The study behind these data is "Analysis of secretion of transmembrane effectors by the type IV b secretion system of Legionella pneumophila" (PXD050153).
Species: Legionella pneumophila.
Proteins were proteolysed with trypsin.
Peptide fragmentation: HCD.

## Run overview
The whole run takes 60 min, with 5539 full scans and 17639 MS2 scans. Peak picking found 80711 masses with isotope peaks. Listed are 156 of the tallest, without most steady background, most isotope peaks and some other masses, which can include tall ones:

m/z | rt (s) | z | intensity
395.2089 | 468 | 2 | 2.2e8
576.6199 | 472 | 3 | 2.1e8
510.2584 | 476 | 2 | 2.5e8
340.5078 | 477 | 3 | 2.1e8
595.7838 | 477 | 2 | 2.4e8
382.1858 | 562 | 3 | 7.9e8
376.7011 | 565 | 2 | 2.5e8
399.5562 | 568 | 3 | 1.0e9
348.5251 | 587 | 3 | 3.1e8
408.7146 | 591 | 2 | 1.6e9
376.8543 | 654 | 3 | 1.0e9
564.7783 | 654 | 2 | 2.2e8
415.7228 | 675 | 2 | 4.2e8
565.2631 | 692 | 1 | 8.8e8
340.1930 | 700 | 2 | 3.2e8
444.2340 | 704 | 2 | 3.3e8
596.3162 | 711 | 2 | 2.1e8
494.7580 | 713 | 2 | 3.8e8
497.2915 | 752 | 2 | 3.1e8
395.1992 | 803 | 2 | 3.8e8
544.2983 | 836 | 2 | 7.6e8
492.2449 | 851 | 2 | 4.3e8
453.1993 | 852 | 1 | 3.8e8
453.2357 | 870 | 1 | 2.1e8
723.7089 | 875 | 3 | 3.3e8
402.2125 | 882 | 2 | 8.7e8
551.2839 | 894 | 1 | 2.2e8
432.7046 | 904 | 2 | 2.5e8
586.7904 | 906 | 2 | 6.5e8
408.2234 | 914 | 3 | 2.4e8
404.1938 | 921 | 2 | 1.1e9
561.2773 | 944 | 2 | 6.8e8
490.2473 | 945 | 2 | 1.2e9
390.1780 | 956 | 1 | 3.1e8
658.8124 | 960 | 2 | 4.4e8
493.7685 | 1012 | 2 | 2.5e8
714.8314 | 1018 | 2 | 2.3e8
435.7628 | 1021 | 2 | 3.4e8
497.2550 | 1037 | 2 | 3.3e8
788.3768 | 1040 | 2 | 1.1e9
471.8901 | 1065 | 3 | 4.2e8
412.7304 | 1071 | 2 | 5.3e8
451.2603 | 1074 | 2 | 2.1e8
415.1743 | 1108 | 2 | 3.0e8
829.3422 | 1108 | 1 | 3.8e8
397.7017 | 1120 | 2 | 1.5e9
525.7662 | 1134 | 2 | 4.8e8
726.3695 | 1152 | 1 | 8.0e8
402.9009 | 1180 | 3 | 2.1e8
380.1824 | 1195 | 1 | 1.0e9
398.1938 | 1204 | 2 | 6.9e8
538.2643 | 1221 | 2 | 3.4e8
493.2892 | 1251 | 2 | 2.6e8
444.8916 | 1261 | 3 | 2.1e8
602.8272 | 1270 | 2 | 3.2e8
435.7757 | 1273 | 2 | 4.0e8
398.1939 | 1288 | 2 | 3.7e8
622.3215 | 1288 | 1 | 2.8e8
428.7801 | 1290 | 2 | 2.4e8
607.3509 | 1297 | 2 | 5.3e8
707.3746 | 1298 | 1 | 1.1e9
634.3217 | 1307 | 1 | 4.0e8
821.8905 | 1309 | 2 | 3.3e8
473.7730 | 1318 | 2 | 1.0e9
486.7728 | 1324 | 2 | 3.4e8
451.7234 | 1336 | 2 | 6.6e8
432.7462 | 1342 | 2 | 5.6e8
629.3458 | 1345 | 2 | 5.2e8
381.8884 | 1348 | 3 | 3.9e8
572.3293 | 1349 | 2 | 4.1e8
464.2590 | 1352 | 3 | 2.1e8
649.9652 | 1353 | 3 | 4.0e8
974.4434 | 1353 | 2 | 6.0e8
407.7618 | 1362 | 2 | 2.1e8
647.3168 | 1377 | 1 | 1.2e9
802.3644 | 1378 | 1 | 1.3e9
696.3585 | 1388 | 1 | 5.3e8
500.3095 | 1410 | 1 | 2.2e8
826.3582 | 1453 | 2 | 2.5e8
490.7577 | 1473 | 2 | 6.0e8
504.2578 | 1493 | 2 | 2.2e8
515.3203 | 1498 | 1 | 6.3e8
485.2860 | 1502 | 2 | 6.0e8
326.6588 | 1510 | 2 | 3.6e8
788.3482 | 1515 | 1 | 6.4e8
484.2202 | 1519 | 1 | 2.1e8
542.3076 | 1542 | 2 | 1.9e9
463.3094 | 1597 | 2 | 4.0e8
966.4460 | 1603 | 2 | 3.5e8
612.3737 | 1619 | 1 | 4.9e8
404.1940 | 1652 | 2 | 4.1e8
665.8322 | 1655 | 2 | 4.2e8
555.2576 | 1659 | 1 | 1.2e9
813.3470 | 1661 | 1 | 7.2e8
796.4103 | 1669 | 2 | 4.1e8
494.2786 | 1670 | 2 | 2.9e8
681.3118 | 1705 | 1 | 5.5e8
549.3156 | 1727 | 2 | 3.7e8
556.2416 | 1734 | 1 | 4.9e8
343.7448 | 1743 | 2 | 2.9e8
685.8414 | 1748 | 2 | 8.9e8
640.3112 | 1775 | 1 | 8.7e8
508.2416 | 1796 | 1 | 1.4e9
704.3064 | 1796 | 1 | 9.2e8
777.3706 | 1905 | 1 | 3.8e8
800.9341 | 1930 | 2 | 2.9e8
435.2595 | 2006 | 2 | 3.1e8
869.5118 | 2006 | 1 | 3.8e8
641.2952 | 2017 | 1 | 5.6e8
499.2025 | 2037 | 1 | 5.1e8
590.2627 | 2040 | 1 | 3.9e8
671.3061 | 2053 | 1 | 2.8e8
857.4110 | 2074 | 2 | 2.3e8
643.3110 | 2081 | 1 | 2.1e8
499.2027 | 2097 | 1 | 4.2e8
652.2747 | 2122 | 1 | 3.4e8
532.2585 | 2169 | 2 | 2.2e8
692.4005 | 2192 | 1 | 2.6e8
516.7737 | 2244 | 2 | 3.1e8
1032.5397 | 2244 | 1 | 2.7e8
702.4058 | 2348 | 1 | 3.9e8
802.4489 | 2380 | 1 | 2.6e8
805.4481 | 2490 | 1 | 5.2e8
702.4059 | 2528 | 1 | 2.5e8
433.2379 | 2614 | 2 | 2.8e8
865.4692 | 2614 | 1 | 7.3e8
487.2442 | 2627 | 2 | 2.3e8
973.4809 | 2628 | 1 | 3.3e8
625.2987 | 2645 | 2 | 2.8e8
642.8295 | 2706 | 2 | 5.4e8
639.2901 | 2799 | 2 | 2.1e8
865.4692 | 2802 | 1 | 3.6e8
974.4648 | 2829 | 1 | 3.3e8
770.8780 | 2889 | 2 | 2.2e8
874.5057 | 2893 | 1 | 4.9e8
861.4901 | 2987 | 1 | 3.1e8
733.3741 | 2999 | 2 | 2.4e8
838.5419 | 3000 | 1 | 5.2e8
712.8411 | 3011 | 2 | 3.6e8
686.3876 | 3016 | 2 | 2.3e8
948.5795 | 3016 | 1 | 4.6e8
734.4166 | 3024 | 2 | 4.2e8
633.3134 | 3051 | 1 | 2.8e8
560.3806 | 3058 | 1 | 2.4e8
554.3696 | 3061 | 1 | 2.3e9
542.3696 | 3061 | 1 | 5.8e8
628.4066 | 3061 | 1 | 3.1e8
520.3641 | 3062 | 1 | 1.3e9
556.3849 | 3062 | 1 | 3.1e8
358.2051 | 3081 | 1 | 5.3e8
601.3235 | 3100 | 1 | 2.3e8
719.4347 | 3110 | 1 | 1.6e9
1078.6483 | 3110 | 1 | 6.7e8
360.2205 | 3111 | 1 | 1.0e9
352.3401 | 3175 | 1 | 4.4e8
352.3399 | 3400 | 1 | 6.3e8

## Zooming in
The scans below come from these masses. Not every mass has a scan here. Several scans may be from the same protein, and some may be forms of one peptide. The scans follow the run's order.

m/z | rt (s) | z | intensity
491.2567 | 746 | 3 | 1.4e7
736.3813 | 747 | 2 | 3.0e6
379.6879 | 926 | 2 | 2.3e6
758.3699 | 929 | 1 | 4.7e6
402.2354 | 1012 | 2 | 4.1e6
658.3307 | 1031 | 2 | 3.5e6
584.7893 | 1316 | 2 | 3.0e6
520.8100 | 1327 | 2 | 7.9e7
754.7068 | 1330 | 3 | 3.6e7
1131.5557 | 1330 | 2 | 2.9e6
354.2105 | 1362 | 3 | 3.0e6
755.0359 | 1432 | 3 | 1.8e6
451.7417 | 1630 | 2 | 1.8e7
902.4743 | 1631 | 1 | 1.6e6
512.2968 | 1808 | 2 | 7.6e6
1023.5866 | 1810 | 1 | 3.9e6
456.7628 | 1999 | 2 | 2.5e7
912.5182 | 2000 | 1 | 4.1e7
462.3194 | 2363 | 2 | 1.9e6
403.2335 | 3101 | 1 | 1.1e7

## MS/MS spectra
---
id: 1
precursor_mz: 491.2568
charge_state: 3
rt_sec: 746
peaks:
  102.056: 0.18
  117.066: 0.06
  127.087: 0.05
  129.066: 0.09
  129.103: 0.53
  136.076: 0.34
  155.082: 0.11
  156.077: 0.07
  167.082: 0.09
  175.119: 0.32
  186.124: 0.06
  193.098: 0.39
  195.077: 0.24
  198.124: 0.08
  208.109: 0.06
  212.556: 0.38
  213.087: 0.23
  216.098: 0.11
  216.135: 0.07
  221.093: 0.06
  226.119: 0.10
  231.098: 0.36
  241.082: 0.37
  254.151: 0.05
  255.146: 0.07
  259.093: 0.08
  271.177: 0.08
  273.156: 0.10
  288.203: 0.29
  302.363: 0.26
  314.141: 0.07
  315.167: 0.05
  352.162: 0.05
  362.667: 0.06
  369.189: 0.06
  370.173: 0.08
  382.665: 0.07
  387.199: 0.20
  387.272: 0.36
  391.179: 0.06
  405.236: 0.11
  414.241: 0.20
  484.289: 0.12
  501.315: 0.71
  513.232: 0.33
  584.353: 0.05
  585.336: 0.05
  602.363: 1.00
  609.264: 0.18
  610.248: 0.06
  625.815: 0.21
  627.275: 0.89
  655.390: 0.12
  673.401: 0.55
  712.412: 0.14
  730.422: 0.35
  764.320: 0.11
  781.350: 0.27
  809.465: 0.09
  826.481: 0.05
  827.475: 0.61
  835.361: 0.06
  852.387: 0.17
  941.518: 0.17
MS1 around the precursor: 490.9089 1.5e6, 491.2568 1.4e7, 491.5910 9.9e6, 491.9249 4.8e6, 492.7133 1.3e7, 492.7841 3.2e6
First choice: EEGSKNPGATNVLR
Posterior probability: 99%
Source protein: Glycerol-3-phosphate acyltransferase (plsY, Q5ZT09)
Ions assigned:
| m/z | ion |
|---|---|
| 102.056 | a1 |
| 127.087 | internal-PG-CO |
| 129.066 | internal-GA |
| 155.082 | internal-PG |
| 175.119 | y1 |
| 198.124 | internal-SK-H2O |
| 216.098 | internal-TN |
| 216.135 | internal-SK |
| 226.119 | internal-PGA |
| 231.098 | a2 |
| 241.082 | b2-H2O |
| 255.146 | internal-GSK-H2O |
| 259.093 | b2 |
| 271.177 | y2-NH3 |
| 273.156 | internal-GSK |
| 288.203 | y2 |
| 314.141 | b6-H2O 2+ |
| 315.167 | internal-TNV |
| 362.667 | b7-H2O 2+ |
| 387.199 | internal-GSKN |
| 387.272 | y3 |
| 391.179 | b8-H2O 2+ |
| 405.236 | y8-H2O 2+ |
| 414.241 | y8 2+ |
| 484.289 | y4-NH3 |
| 501.315 | y4 |
| 513.232 | b5-H2O |
| 584.353 | y5-H2O |
| 585.336 | y5-NH3 |
| 602.363 | y5 |
| 627.275 | b6-H2O |
| 655.390 | y6-H2O |
| 673.401 | y6 |
| 712.412 | y7-H2O |
| 730.422 | y7 |
| 781.350 | b8-H2O |
| 809.465 | y8-H2O |
| 827.475 | y8 |
| 852.387 | b9-H2O |
| 941.518 | y9 |

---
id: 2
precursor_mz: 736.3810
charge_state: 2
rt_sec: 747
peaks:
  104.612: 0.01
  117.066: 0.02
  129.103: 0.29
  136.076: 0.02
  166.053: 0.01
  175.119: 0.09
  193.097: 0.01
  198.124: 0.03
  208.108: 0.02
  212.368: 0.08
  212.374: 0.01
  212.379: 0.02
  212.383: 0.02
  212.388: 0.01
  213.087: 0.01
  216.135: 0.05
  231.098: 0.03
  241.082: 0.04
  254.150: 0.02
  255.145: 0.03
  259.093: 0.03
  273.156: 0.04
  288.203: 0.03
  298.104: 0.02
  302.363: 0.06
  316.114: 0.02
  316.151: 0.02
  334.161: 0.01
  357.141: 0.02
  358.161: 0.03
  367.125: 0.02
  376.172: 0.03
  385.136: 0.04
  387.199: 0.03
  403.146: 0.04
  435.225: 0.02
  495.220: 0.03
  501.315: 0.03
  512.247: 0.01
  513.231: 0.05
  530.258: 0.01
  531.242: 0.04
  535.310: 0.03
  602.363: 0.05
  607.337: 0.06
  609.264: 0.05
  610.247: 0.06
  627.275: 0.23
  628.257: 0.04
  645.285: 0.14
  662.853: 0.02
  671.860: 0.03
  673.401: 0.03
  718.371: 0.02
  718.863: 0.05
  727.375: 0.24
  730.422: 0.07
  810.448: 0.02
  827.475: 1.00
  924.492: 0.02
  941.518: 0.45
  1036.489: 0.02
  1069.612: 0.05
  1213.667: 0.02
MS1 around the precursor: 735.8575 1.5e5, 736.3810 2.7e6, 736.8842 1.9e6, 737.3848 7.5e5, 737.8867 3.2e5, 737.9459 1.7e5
Same neutral mass as scan 1, in a different charge state and at about the same time. Shared peaks include that scan's y1, y2, y4, y5, y6, y7, y8 and y9.
First choice: EEGSKNPGATNVLR
Posterior probability: 99%
Source protein: Glycerol-3-phosphate acyltransferase (plsY, Q5ZT09)
Ions assigned:
| m/z | ion |
|---|---|
| 175.119 | y1 |
| 198.124 | internal-SK-H2O |
| 216.135 | internal-SK |
| 231.098 | a2 |
| 241.082 | b2-H2O |
| 255.145 | internal-GSK-H2O |
| 259.093 | b2 |
| 273.156 | internal-GSK |
| 288.203 | y2 |
| 298.104 | b3-H2O |
| 316.114 | b3 |
| 385.136 | b4-H2O |
| 387.199 | internal-GSKN |
| 403.146 | b4 |
| 501.315 | y4 |
| 513.231 | b5-H2O |
| 531.242 | b5 |
| 535.310 | y10 2+ |
| 602.363 | y5 |
| 607.337 | y12 2+ |
| 627.275 | b6-H2O |
| 628.257 | b6-NH3 |
| 645.285 | b6 |
| 662.853 | y13-H2O 2+ |
| 671.860 | y13 2+ |
| 673.401 | y6 |
| 727.375 | p-H2O 2+ |
| 730.422 | y7 |
| 810.448 | y8-NH3 |
| 827.475 | y8 |
| 924.492 | y9-NH3 |
| 941.518 | y9 |
| 1069.612 | y10 |
| 1213.667 | y12 |

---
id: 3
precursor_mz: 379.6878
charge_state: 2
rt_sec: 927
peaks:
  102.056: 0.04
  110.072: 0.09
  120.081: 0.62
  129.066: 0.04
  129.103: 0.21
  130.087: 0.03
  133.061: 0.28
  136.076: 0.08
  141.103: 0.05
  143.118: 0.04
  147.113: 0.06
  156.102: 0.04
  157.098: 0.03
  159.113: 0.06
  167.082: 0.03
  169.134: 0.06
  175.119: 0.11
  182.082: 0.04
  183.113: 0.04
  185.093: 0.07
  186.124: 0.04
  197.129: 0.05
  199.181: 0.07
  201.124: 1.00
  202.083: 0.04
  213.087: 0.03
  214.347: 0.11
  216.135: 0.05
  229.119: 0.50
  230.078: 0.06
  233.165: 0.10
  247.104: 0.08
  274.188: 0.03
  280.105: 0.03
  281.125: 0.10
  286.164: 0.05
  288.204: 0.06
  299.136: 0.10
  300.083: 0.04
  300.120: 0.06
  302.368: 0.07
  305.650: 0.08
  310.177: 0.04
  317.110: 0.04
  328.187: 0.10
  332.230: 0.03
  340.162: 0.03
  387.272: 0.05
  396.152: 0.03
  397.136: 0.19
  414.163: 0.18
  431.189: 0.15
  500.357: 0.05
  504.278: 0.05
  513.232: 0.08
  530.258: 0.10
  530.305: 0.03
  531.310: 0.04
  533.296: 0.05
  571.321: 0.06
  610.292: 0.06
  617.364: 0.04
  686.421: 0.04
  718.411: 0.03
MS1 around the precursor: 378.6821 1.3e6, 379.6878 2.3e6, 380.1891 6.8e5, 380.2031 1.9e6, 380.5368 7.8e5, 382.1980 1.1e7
First choice: DIVPSNN
Posterior probability: 90%
Source protein: Uncharacterized protein (JBJ86_15540, A0AAN5T2N2)
Ions assigned:
| m/z | ion |
|---|---|
| 133.061 | y1 |
| 157.098 | internal-PS-CO |
| 167.082 | internal-PS-H2O |
| 169.134 | internal-VP-CO |
| 185.093 | internal-PS |
| 197.129 | internal-VP |
| 201.124 | a2 |
| 202.083 | internal-SN |
| 229.119 | b2 |
| 230.078 | y2-NH3 |
| 247.104 | y2 |
| 281.125 | internal-PSN-H2O |
| 299.136 | internal-PSN |
| 310.177 | b3-H2O |
| 317.110 | y3-NH3 |
| 328.187 | b3 |
| 414.163 | y4-NH3 |
| 431.189 | y4 |
| 513.232 | y5-NH3 |
| 530.258 | y5 |

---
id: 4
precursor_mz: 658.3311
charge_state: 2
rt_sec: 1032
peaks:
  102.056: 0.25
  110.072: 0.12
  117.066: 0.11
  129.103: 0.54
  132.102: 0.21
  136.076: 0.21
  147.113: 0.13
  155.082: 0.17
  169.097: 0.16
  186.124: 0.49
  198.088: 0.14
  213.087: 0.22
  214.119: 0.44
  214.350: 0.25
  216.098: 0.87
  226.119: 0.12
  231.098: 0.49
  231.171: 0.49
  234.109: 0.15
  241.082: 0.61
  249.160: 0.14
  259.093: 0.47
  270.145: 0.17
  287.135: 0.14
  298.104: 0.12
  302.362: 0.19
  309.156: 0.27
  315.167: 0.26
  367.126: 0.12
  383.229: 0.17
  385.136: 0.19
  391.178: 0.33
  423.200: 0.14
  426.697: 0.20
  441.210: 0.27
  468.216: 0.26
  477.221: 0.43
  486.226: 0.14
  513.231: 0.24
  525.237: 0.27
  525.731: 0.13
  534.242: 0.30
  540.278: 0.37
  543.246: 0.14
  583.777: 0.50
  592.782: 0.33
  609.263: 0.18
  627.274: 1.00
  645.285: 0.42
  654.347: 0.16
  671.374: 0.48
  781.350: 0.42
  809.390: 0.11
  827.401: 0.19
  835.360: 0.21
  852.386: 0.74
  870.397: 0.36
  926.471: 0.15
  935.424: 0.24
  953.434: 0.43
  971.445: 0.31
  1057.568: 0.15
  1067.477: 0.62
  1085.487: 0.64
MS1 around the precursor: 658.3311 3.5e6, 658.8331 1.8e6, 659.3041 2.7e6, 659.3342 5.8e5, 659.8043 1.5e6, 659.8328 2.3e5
Relative to scan 2, this peptide measures about 156.10 Da lighter. The peaks in common include that scan's b2 and b6. Shifted by that mass: that scan's y2 to 132.102 (y1 here), y8 to 671.374 (y7 here), y12 to 1057.568 (y11 here).
First choice: EEGSKNPGATNVL
Posterior probability: 99%
Source protein: Glycerol-3-phosphate acyltransferase (plsY, Q5ZT09)
Ions assigned:
| m/z | ion |
|---|---|
| 102.056 | a1 |
| 132.102 | y1 |
| 155.082 | internal-PG |
| 186.124 | internal-NV-CO |
| 198.088 | internal-TN-H2O |
| 214.119 | internal-NV |
| 216.098 | internal-TN |
| 226.119 | internal-PGA |
| 231.098 | a2 |
| 231.171 | y2 |
| 241.082 | b2-H2O |
| 259.093 | b2 |
| 287.135 | internal-ATN |
| 298.104 | b3-H2O |
| 315.167 | internal-TNV |
| 385.136 | b4-H2O |
| 391.178 | b8-H2O 2+ |
| 426.697 | b9-H2O 2+ |
| 441.210 | internal-PGATN |
| 477.221 | b10-H2O 2+ |
| 486.226 | b10 2+ |
| 513.231 | b5-H2O |
| 534.242 | b11-H2O 2+ |
| 540.278 | internal-PGATNV |
| 543.246 | b11 2+ |
| 583.777 | b12-H2O 2+ |
| 592.782 | b12 2+ |
| 627.274 | b6-H2O |
| 645.285 | b6 |
| 654.347 | y7-NH3 |
| 671.374 | y7 |
| 781.350 | b8-H2O |
| 852.386 | b9-H2O |
| 870.397 | b9 |
| 953.434 | b10-H2O |
| 971.445 | b10 |
| 1057.568 | y11 |
| 1067.477 | b11-H2O |
| 1085.487 | b11 |

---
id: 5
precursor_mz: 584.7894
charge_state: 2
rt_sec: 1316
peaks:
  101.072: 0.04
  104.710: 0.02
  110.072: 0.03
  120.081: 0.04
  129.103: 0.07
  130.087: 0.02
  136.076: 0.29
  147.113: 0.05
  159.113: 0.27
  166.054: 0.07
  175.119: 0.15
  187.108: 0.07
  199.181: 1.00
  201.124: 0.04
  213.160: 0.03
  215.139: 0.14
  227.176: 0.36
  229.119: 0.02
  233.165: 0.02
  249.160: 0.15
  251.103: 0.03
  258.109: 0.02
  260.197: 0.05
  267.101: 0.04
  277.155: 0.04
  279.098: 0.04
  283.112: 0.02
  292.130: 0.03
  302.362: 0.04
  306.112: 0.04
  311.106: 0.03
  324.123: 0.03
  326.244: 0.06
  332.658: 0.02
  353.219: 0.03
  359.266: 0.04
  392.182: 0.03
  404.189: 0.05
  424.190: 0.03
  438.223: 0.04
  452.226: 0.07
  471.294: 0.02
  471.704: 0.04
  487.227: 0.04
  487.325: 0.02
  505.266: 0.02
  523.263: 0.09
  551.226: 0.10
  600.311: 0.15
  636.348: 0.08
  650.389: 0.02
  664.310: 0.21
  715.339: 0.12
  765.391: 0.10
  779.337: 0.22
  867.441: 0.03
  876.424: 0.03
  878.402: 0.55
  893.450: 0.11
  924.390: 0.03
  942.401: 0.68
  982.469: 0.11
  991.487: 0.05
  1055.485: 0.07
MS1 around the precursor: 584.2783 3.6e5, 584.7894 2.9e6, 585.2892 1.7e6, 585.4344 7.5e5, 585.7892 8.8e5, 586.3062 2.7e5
First choice: IIYDIM[Oxidation]NDR
Posterior probability: 99%
Source protein: Type IV pilus twitching motility protein PilT (JBJ86_13080, A0A130WW17)
Ions assigned:
| m/z | ion |
|---|---|
| 136.076 | Imm-Y |
| 175.119 | y1 |
| 199.181 | a2 |
| 201.124 | internal-DI-CO |
| 227.176 | b2 |
| 229.119 | internal-DI |
| 249.160 | internal-IY-CO |
| 251.103 | internal-YD-CO |
| 277.155 | internal-IY |
| 279.098 | internal-YD |
| 332.658 | y5 2+ |
| 392.182 | internal-IYD |
| 404.189 | y3 |
| 471.704 | y7 2+ |
| 487.227 | y4-CH4SO |
| 505.266 | b4 |
| 551.226 | y4 |
| 600.311 | y5-CH4SO |
| 664.310 | y5 |
| 715.339 | y6-CH4SO |
| 765.391 | b6 |
| 779.337 | y6 |
| 878.402 | y7-CH4SO |
| 924.390 | y7-H2O |
| 942.401 | y7 |
| 991.487 | y8-CH4SO |
| 1055.485 | y8 |

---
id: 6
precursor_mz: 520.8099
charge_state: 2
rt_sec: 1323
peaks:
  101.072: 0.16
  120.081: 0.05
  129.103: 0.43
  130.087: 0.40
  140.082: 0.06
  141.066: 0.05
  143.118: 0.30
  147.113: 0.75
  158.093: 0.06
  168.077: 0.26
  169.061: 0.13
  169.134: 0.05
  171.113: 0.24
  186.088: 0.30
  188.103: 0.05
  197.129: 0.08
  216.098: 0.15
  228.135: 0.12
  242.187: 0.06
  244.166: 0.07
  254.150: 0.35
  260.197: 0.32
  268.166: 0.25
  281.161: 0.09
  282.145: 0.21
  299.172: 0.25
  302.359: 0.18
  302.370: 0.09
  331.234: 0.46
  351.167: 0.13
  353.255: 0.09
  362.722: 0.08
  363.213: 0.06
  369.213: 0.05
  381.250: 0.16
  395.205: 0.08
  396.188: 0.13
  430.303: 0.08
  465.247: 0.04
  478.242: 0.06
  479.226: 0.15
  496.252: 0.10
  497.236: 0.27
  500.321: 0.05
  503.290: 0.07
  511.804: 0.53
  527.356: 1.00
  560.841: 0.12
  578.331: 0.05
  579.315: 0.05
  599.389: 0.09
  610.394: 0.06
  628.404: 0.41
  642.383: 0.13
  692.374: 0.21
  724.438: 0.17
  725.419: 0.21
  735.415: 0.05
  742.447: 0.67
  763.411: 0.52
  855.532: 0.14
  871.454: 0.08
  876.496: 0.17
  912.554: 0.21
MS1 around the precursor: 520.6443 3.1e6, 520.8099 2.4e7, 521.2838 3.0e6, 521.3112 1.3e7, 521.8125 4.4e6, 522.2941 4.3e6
First choice: QGINTPVALK
Posterior probability: 99%
Source protein: Uncharacterized protein (JBJ86_15540, A0AAN5T2N2)
Ions assigned:
| m/z | ion |
|---|---|
| 101.072 | a1 |
| 129.103 | y1-H2O |
| 130.087 | y1-NH3 |
| 143.118 | internal-GI-CO |
| 147.113 | y1 |
| 158.093 | a2 |
| 168.077 | b2-H2O |
| 169.061 | b2-NH3 |
| 169.134 | internal-PV-CO |
| 171.113 | internal-GI |
| 186.088 | b2 |
| 188.103 | internal-NT-CO |
| 197.129 | internal-PV |
| 216.098 | internal-NT |
| 228.135 | internal-IN |
| 242.187 | y2-H2O |
| 260.197 | y2 |
| 268.166 | internal-PVA |
| 281.161 | b3-H2O |
| 282.145 | b3-NH3 |
| 299.172 | b3 |
| 331.234 | y3 |
| 362.722 | y7-H2O 2+ |
| 363.213 | y7-NH3 2+ |
| 369.213 | internal-TPVA |
| 381.250 | internal-PVAL |
| 395.205 | b4-H2O |
| 396.188 | b4-NH3 |
| 430.303 | y4 |
| 496.252 | b5-H2O |
| 497.236 | b5-NH3 |
| 511.804 | p-H2O 2+ |
| 527.356 | y5 |
| 610.394 | y6-H2O |
| 628.404 | y6 |
| 692.374 | b7-H2O |
| 724.438 | y7-H2O |
| 725.419 | y7-NH3 |
| 742.447 | y7 |
| 763.411 | b8-H2O |
| 855.532 | y8 |
| 876.496 | b9-H2O |
| 912.554 | y9 |

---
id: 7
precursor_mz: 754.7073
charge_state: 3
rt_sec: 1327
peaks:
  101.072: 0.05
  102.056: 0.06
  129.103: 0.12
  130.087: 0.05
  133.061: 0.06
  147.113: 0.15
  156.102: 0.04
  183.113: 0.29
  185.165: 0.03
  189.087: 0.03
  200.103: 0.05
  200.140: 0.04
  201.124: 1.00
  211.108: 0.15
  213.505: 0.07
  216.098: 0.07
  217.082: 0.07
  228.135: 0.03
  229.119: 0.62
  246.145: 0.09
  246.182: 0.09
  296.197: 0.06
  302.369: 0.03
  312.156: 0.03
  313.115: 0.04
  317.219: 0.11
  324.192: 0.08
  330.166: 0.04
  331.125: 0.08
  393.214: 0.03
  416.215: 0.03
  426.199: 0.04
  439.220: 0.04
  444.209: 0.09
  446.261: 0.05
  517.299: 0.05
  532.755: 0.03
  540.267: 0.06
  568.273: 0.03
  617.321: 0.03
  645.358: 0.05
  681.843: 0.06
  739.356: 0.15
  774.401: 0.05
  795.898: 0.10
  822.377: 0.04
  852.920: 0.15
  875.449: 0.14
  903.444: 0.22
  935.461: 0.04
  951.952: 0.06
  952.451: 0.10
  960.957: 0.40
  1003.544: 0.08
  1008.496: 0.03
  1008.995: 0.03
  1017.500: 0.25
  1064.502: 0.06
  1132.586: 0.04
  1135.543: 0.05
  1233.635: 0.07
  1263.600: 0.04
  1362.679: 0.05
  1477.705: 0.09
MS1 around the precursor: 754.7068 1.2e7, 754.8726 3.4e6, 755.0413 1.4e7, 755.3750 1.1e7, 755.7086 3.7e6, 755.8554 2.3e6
First choice: EVIDTNIDETEKTEQAEAVK
Posterior probability: 99%
Source protein: Glycerol-3-phosphate acyltransferase (plsY, Q5ZT09)
Ions assigned:
| m/z | ion |
|---|---|
| 101.072 | Imm-Q |
| 102.056 | a1 |
| 129.103 | y1-H2O |
| 130.087 | y1-NH3 |
| 147.113 | y1 |
| 189.087 | internal-DT-CO |
| 200.103 | internal-QA |
| 200.140 | internal-NI-CO |
| 201.124 | a2 |
| 211.108 | b2-H2O |
| 216.098 | internal-TN |
| 217.082 | internal-DT |
| 228.135 | internal-NI |
| 229.119 | b2 |
| 246.182 | y2 |
| 312.156 | internal-IDT-H2O |
| 313.115 | internal-DTN-H2O |
| 317.219 | y3 |
| 324.192 | b3-H2O |
| 330.166 | internal-IDT |
| 331.125 | internal-DTN |
| 439.220 | b4-H2O |
| 444.209 | internal-IDTN |
| 446.261 | y4 |
| 517.299 | y5 |
| 540.267 | b5-H2O |
| 617.321 | y11 2+ |
| 645.358 | y6 |
| 681.843 | y12 2+ |
| 739.356 | y13 2+ |
| 774.401 | y7 |
| 795.898 | y14 2+ |
| 852.920 | y15 2+ |
| 875.449 | y8 |
| 903.444 | y16 2+ |
| 951.952 | y17-H2O 2+ |
| 952.451 | y17-NH3 2+ |
| 960.957 | y17 2+ |
| 1003.544 | y9 |
| 1008.496 | y18-H2O 2+ |
| 1008.995 | y18-NH3 2+ |
| 1017.500 | y18 2+ |
| 1132.586 | y10 |
| 1233.635 | y11 |
| 1362.679 | y12 |
| 1477.705 | y13 |

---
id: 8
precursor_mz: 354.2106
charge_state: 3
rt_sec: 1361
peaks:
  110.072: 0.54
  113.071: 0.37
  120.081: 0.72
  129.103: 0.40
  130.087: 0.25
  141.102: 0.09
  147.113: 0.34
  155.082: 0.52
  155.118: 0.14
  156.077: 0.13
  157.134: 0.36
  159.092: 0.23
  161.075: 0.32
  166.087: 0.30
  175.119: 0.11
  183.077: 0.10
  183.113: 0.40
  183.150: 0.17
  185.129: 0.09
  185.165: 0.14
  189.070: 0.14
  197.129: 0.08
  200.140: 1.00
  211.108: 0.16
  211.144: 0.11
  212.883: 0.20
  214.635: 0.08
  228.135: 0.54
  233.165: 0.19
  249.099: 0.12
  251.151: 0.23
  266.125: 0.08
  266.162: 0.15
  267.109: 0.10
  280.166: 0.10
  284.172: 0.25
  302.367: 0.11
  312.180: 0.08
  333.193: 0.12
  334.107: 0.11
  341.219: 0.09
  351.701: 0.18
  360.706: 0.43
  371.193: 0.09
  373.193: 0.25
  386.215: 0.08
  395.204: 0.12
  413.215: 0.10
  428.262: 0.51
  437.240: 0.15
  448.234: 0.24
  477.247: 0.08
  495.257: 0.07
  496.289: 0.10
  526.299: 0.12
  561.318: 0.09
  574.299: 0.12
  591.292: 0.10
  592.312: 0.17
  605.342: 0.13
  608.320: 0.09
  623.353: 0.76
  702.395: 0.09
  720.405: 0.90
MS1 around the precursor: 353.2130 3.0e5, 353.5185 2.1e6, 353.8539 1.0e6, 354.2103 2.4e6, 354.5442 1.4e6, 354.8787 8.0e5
First choice: INLPPLEHK
Posterior probability: 99%
Source protein: Type IV pilus twitching motility protein PilT (JBJ86_13080, A0A130WW17)
Ions assigned:
| m/z | ion |
|---|---|
| 110.072 | Imm-H |
| 129.103 | y1-H2O |
| 130.087 | y1-NH3 |
| 147.113 | y1 |
| 183.150 | internal-LP-CO |
| 200.140 | a2 |
| 211.108 | b2-NH3 |
| 211.144 | internal-LP |
| 228.135 | b2 |
| 249.099 | internal-EH-H2O |
| 266.162 | y2-H2O |
| 267.109 | internal-EH |
| 284.172 | y2 |
| 312.180 | y5 2+ |
| 341.219 | b3 |
| 351.701 | y6-H2O 2+ |
| 360.706 | y6 2+ |
| 395.204 | y3-H2O |
| 413.215 | y3 |
| 437.240 | internal-PPLE |
| 477.247 | internal-PLEH |
| 526.299 | y4 |
| 574.299 | internal-PPLEH |
| 605.342 | y5-H2O |
| 623.353 | y5 |
| 702.395 | y6-H2O |
| 720.405 | y6 |

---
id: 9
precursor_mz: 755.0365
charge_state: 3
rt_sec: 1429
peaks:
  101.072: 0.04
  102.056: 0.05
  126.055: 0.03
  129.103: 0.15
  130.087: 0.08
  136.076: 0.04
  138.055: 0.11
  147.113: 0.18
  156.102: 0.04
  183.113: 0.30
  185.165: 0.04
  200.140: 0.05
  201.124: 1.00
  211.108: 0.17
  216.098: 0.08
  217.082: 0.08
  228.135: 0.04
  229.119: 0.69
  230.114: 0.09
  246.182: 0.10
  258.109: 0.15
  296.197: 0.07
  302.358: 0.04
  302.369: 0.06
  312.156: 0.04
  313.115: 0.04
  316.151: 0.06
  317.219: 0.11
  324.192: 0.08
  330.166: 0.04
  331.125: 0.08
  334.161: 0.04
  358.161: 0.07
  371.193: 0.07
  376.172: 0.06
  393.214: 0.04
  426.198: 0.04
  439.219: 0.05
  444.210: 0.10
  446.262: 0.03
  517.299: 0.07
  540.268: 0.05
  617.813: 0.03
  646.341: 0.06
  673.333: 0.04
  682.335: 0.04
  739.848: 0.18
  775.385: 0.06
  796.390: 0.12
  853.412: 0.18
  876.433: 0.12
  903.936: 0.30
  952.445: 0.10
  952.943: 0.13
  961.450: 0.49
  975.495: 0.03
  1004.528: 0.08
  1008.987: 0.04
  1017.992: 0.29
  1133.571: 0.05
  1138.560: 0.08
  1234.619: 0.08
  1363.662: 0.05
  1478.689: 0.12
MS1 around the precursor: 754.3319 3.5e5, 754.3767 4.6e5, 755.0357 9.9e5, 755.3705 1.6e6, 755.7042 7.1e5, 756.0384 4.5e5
Against scan 7, this peptide measures about 0.99 Da heavier. Recurring here: that scan's b2, y1, y2, y3, y4 and y5. Shifted by that mass: scan 7's y6 to 646.341, y7 to 775.385, y8 to 876.433, y9 to 1004.528, y10 to 1133.571.
First choice: EVIDTNIDETEKTEQ[Deamidated]AEAVK
Posterior probability: 99%
Source protein: Glycerol-3-phosphate acyltransferase (plsY, Q5ZT09)
Ions assigned:
| m/z | ion |
|---|---|
| 102.056 | a1 |
| 129.103 | y1-H2O |
| 130.087 | y1-NH3 |
| 147.113 | y1 |
| 200.140 | internal-NI-CO |
| 201.124 | a2 |
| 211.108 | b2-H2O |
| 216.098 | internal-TN |
| 217.082 | internal-DT |
| 228.135 | internal-NI |
| 229.119 | b2 |
| 246.182 | y2 |
| 312.156 | internal-IDT-H2O |
| 313.115 | internal-DTN-H2O |
| 317.219 | y3 |
| 324.192 | b3-H2O |
| 330.166 | internal-IDT |
| 331.125 | internal-DTN |
| 358.161 | internal-IDE |
| 371.193 | internal-AEAV |
| 439.219 | b4-H2O |
| 444.210 | internal-IDTN |
| 446.262 | y4 |
| 517.299 | y5 |
| 540.268 | b5-H2O |
| 617.813 | y11 2+ |
| 646.341 | y6 |
| 673.333 | y12-H2O 2+ |
| 682.335 | y12 2+ |
| 739.848 | y13 2+ |
| 775.385 | y7 |
| 796.390 | y14 2+ |
| 853.412 | y15 2+ |
| 876.433 | y8 |
| 903.936 | y16 2+ |
| 952.445 | y17-H2O 2+ |
| 952.943 | y17-NH3 2+ |
| 961.450 | y17 2+ |
| 1004.528 | y9 |
| 1008.987 | y18-H2O 2+ |
| 1017.992 | y18 2+ |
| 1133.571 | y10 |
| 1234.619 | y11 |
| 1363.662 | y12 |
| 1478.689 | y13 |

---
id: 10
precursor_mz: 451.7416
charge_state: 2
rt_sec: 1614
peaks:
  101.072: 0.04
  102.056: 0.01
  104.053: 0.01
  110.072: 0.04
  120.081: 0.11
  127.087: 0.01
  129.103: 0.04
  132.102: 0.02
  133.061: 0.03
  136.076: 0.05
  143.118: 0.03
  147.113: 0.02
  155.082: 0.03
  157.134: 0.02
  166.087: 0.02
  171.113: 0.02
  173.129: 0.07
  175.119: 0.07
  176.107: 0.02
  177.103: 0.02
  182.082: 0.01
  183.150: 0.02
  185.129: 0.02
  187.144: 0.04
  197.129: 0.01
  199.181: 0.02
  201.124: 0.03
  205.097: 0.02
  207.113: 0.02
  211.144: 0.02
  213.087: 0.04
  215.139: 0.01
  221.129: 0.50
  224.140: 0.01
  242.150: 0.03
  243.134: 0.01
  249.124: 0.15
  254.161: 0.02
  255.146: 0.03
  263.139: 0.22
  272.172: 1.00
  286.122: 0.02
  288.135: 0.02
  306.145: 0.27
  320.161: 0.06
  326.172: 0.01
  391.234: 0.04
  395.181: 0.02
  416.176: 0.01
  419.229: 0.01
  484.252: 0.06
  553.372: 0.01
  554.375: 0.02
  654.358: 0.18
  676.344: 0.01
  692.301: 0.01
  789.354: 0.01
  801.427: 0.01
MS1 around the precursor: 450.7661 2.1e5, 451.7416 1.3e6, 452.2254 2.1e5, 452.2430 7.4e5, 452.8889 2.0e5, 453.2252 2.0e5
First choice: TFGLPDPR
Posterior probability: 98%
Source protein: Glycerol-3-phosphate acyltransferase (plsY, Q5ZT09)
Ions assigned:
| m/z | ion |
|---|---|
| 120.081 | Imm-F |
| 143.118 | internal-GL-CO |
| 171.113 | internal-GL |
| 175.119 | y1 |
| 177.103 | internal-FG-CO |
| 183.150 | internal-LP-CO |
| 205.097 | internal-FG |
| 211.144 | internal-LP |
| 213.087 | internal-PD |
| 221.129 | a2 |
| 249.124 | b2 |
| 254.161 | y2-H2O |
| 255.146 | y2-NH3 |
| 272.172 | y2 |
| 288.135 | b3-H2O |
| 306.145 | b3 |
| 326.172 | internal-LPD |
| 391.234 | a4 |
| 419.229 | b4 |
| 484.252 | y4 |
| 654.358 | y6 |
| 801.427 | y7 |

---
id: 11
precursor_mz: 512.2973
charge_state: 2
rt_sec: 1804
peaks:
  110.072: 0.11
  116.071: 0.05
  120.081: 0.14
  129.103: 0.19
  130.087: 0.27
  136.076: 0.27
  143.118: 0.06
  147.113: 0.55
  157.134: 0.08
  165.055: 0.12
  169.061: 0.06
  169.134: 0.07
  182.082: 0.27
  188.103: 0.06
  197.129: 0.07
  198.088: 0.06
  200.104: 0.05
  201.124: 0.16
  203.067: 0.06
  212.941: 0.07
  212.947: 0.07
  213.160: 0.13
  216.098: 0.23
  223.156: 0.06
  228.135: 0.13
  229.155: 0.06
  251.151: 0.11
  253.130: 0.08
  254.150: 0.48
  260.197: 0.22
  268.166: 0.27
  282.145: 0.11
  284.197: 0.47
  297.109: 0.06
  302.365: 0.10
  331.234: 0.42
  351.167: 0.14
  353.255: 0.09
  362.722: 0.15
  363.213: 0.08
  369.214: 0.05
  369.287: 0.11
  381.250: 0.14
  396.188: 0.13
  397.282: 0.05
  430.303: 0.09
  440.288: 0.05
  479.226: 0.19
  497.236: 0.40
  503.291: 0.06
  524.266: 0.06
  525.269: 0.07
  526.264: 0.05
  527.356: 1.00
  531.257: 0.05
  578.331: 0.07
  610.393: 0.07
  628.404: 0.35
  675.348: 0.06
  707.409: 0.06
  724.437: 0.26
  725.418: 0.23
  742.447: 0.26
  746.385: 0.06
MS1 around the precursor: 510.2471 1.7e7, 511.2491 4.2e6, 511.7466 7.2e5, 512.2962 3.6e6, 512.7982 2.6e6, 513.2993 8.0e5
Against scan 6, this peptide measures about 17.03 Da lighter. Recurring here: scan 6's y1, y2, y3, y4, y5, y6 and y7. Shifted by that mass: scan 6's b2 to 169.061, b3 to 282.145.
First choice: [Gln->pyro-Glu]-QGINTPVALK
Posterior probability: 99%
Source protein: Uncharacterized protein (JBJ86_15540, A0AAN5T2N2)
Ions assigned:
| m/z | ion |
|---|---|
| 129.103 | y1-H2O |
| 130.087 | y1-NH3 |
| 147.113 | y1 |
| 169.061 | b2 |
| 169.134 | internal-PV-CO |
| 188.103 | internal-NT-CO |
| 197.129 | internal-PV |
| 198.088 | internal-NT-H2O |
| 216.098 | internal-NT |
| 228.135 | internal-IN |
| 254.150 | a3 |
| 260.197 | y2 |
| 268.166 | internal-PVA |
| 282.145 | b3 |
| 284.197 | internal-VAL |
| 331.234 | y3 |
| 362.722 | y7-H2O 2+ |
| 363.213 | y7-NH3 2+ |
| 369.214 | internal-TPVA |
| 381.250 | internal-PVAL |
| 396.188 | b4 |
| 430.303 | y4 |
| 479.226 | b5-H2O |
| 497.236 | b5 |
| 503.291 | p-H2O 2+ |
| 527.356 | y5 |
| 610.393 | y6-H2O |
| 628.404 | y6 |
| 675.348 | b7-H2O |
| 724.437 | y7-H2O |
| 725.418 | y7-NH3 |
| 742.447 | y7 |
| 746.385 | b8-H2O |

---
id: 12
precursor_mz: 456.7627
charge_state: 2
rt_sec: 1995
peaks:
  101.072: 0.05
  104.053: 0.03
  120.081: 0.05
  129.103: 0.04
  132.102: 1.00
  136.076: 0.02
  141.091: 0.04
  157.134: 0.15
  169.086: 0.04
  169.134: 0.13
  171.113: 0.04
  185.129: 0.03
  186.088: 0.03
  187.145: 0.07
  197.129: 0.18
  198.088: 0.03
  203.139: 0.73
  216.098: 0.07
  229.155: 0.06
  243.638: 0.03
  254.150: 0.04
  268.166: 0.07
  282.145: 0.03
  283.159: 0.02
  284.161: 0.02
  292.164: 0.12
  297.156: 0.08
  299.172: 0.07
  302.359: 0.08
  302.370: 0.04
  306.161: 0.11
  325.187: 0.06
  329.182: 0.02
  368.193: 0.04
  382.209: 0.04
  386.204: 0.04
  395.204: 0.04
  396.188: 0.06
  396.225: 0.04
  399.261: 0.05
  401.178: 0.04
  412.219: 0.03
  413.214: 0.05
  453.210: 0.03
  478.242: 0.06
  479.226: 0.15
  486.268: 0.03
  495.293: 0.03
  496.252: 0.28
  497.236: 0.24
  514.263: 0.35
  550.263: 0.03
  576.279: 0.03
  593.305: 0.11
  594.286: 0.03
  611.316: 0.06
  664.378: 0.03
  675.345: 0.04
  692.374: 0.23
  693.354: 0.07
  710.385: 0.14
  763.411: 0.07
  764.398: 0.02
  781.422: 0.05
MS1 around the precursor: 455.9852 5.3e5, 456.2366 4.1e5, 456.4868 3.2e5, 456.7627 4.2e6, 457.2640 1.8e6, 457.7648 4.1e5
Against scan 6, the neutral mass is about 128.09 Da lighter. Shared peaks include that scan's b2 and b3. Moved by the same mass: that scan's y2 to 132.102 (y1 here), y3 to 203.139 (y2 here), y5 to 399.261 (y4 here).
First choice: QGINTPVAL
Posterior probability: 99%
Source protein: Uncharacterized protein (JBJ86_15540, A0AAN5T2N2)
Ions assigned:
| m/z | ion |
|---|---|
| 101.072 | a1 |
| 132.102 | y1 |
| 169.134 | internal-PV-CO |
| 171.113 | internal-GI |
| 185.129 | y2-H2O |
| 186.088 | b2 |
| 197.129 | internal-PV |
| 198.088 | internal-NT-H2O |
| 203.139 | y2 |
| 216.098 | internal-NT |
| 268.166 | internal-PVA |
| 282.145 | b3-NH3 |
| 299.172 | b3 |
| 329.182 | internal-INT |
| 386.204 | internal-GINT |
| 395.204 | b4-H2O |
| 396.188 | b4-NH3 |
| 399.261 | y4 |
| 412.219 | internal-NTPV |
| 413.214 | b4 |
| 486.268 | a5 |
| 496.252 | b5-H2O |
| 497.236 | b5-NH3 |
| 514.263 | b5 |
| 593.305 | b6-H2O |
| 594.286 | b6-NH3 |
| 611.316 | b6 |
| 692.374 | b7-H2O |
| 693.354 | b7-NH3 |
| 710.385 | b7 |
| 763.411 | b8-H2O |
| 764.398 | b8-NH3 |
| 781.422 | b8 |

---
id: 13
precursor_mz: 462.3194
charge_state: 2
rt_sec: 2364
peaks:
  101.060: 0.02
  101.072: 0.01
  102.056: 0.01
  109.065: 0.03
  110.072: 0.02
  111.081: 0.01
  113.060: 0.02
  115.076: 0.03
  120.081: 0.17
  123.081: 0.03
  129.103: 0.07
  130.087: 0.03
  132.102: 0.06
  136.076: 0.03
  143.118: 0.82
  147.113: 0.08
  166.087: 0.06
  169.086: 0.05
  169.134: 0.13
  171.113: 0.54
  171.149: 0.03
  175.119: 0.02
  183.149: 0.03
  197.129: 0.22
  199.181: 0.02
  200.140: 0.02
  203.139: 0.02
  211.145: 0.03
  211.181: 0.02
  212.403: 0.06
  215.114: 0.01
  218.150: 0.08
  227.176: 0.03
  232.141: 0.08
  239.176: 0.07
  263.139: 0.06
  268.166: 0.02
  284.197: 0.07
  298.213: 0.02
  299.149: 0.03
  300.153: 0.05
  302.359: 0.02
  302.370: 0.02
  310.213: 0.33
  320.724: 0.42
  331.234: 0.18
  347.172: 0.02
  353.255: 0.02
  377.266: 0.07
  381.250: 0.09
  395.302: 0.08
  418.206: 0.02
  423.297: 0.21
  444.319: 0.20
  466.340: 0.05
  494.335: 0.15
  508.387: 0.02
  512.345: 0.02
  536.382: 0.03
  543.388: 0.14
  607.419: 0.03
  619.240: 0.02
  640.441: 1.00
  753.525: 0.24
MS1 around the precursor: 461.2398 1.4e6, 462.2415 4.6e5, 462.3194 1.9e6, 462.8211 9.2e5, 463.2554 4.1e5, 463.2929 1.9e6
First choice: GILPVILAK
Posterior probability: 50%
Other contenders: GILPVIIAK, probability 50%
These differ only by I and L, which have the same mass.
Source protein: Glycerol-3-phosphate acyltransferase (plsY, Q5ZT09)
Ions assigned (top candidate):
| m/z | ion |
|---|---|
| 129.103 | y1-H2O |
| 130.087 | y1-NH3 |
| 143.118 | a2 |
| 147.113 | y1 |
| 169.134 | internal-PV-CO |
| 171.113 | b2 |
| 183.149 | internal-LP-CO |
| 197.129 | internal-PV |
| 199.181 | internal-IL-CO |
| 200.140 | y2-H2O |
| 211.145 | internal-LP |
| 218.150 | y2 |
| 227.176 | internal-IL |
| 284.197 | b3 |
| 298.213 | internal-ILA |
| 310.213 | internal-LPV |
| 320.724 | y6 2+ |
| 331.234 | y3 |
| 353.255 | a4 |
| 377.266 | y7 2+ |
| 381.250 | b4 |
| 423.297 | internal-ILPV |
| 444.319 | y4 |
| 494.335 | internal-PVILA |
| 543.388 | y5 |
| 640.441 | y6 |
| 753.525 | y7 |

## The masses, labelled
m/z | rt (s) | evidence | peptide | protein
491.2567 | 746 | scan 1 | EEGSKNPGATNVLR | plsY
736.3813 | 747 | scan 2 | EEGSKNPGATNVLR | plsY
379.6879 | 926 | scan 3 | DIVPSNN | Uncharacterized protein (A0AAN5T2N2)
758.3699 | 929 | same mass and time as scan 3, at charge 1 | DIVPSNN | Uncharacterized protein (A0AAN5T2N2)
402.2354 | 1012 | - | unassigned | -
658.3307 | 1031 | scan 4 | EEGSKNPGATNVL | plsY
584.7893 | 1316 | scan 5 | IIYDIM[Oxidation]NDR | Type IV pilus twitching motility protein PilT (A0A130WW17)
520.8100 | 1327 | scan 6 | QGINTPVALK | Uncharacterized protein (A0AAN5T2N2)
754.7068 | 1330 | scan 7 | EVIDTNIDETEKTEQAEAVK | plsY
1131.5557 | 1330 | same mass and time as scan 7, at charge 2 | EVIDTNIDETEKTEQAEAVK | plsY
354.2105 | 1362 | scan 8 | INLPPLEHK | Type IV pilus twitching motility protein PilT (A0A130WW17)
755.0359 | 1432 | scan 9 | EVIDTNIDETEKTEQ[Deamidated]AEAVK | plsY
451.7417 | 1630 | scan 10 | TFGLPDPR | plsY
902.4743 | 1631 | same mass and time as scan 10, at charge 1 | TFGLPDPR | plsY
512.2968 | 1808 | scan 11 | [Gln->pyro-Glu]-QGINTPVALK | Uncharacterized protein (A0AAN5T2N2)
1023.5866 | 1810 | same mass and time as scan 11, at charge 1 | [Gln->pyro-Glu]-QGINTPVALK | Uncharacterized protein (A0AAN5T2N2)
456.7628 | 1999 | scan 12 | QGINTPVAL | Uncharacterized protein (A0AAN5T2N2)
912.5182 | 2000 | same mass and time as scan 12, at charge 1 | QGINTPVAL | Uncharacterized protein (A0AAN5T2N2)
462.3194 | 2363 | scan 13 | GILPVILAK (I or L uncertain) | plsY
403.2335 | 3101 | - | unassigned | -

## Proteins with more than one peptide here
- Scans 1, 2, 4, 7, 9, 10 and 13: 5 peptides of Glycerol-3-phosphate acyltransferase (plsY, Q5ZT09). These scans cover residues 26-47, 65-73 and 220-239 of its 277 residues.
- Scans 3, 6, 11 and 12: 3 peptides of Uncharacterized protein (JBJ86_15540, A0AAN5T2N2). These scans cover residues 190-199 and 211-217 of its 220 residues.
- Scans 5 and 8: 2 peptides of Type IV pilus twitching motility protein PilT (JBJ86_13080, A0A130WW17). These scans cover residues 37-45 and 50-58 of its 344 residues.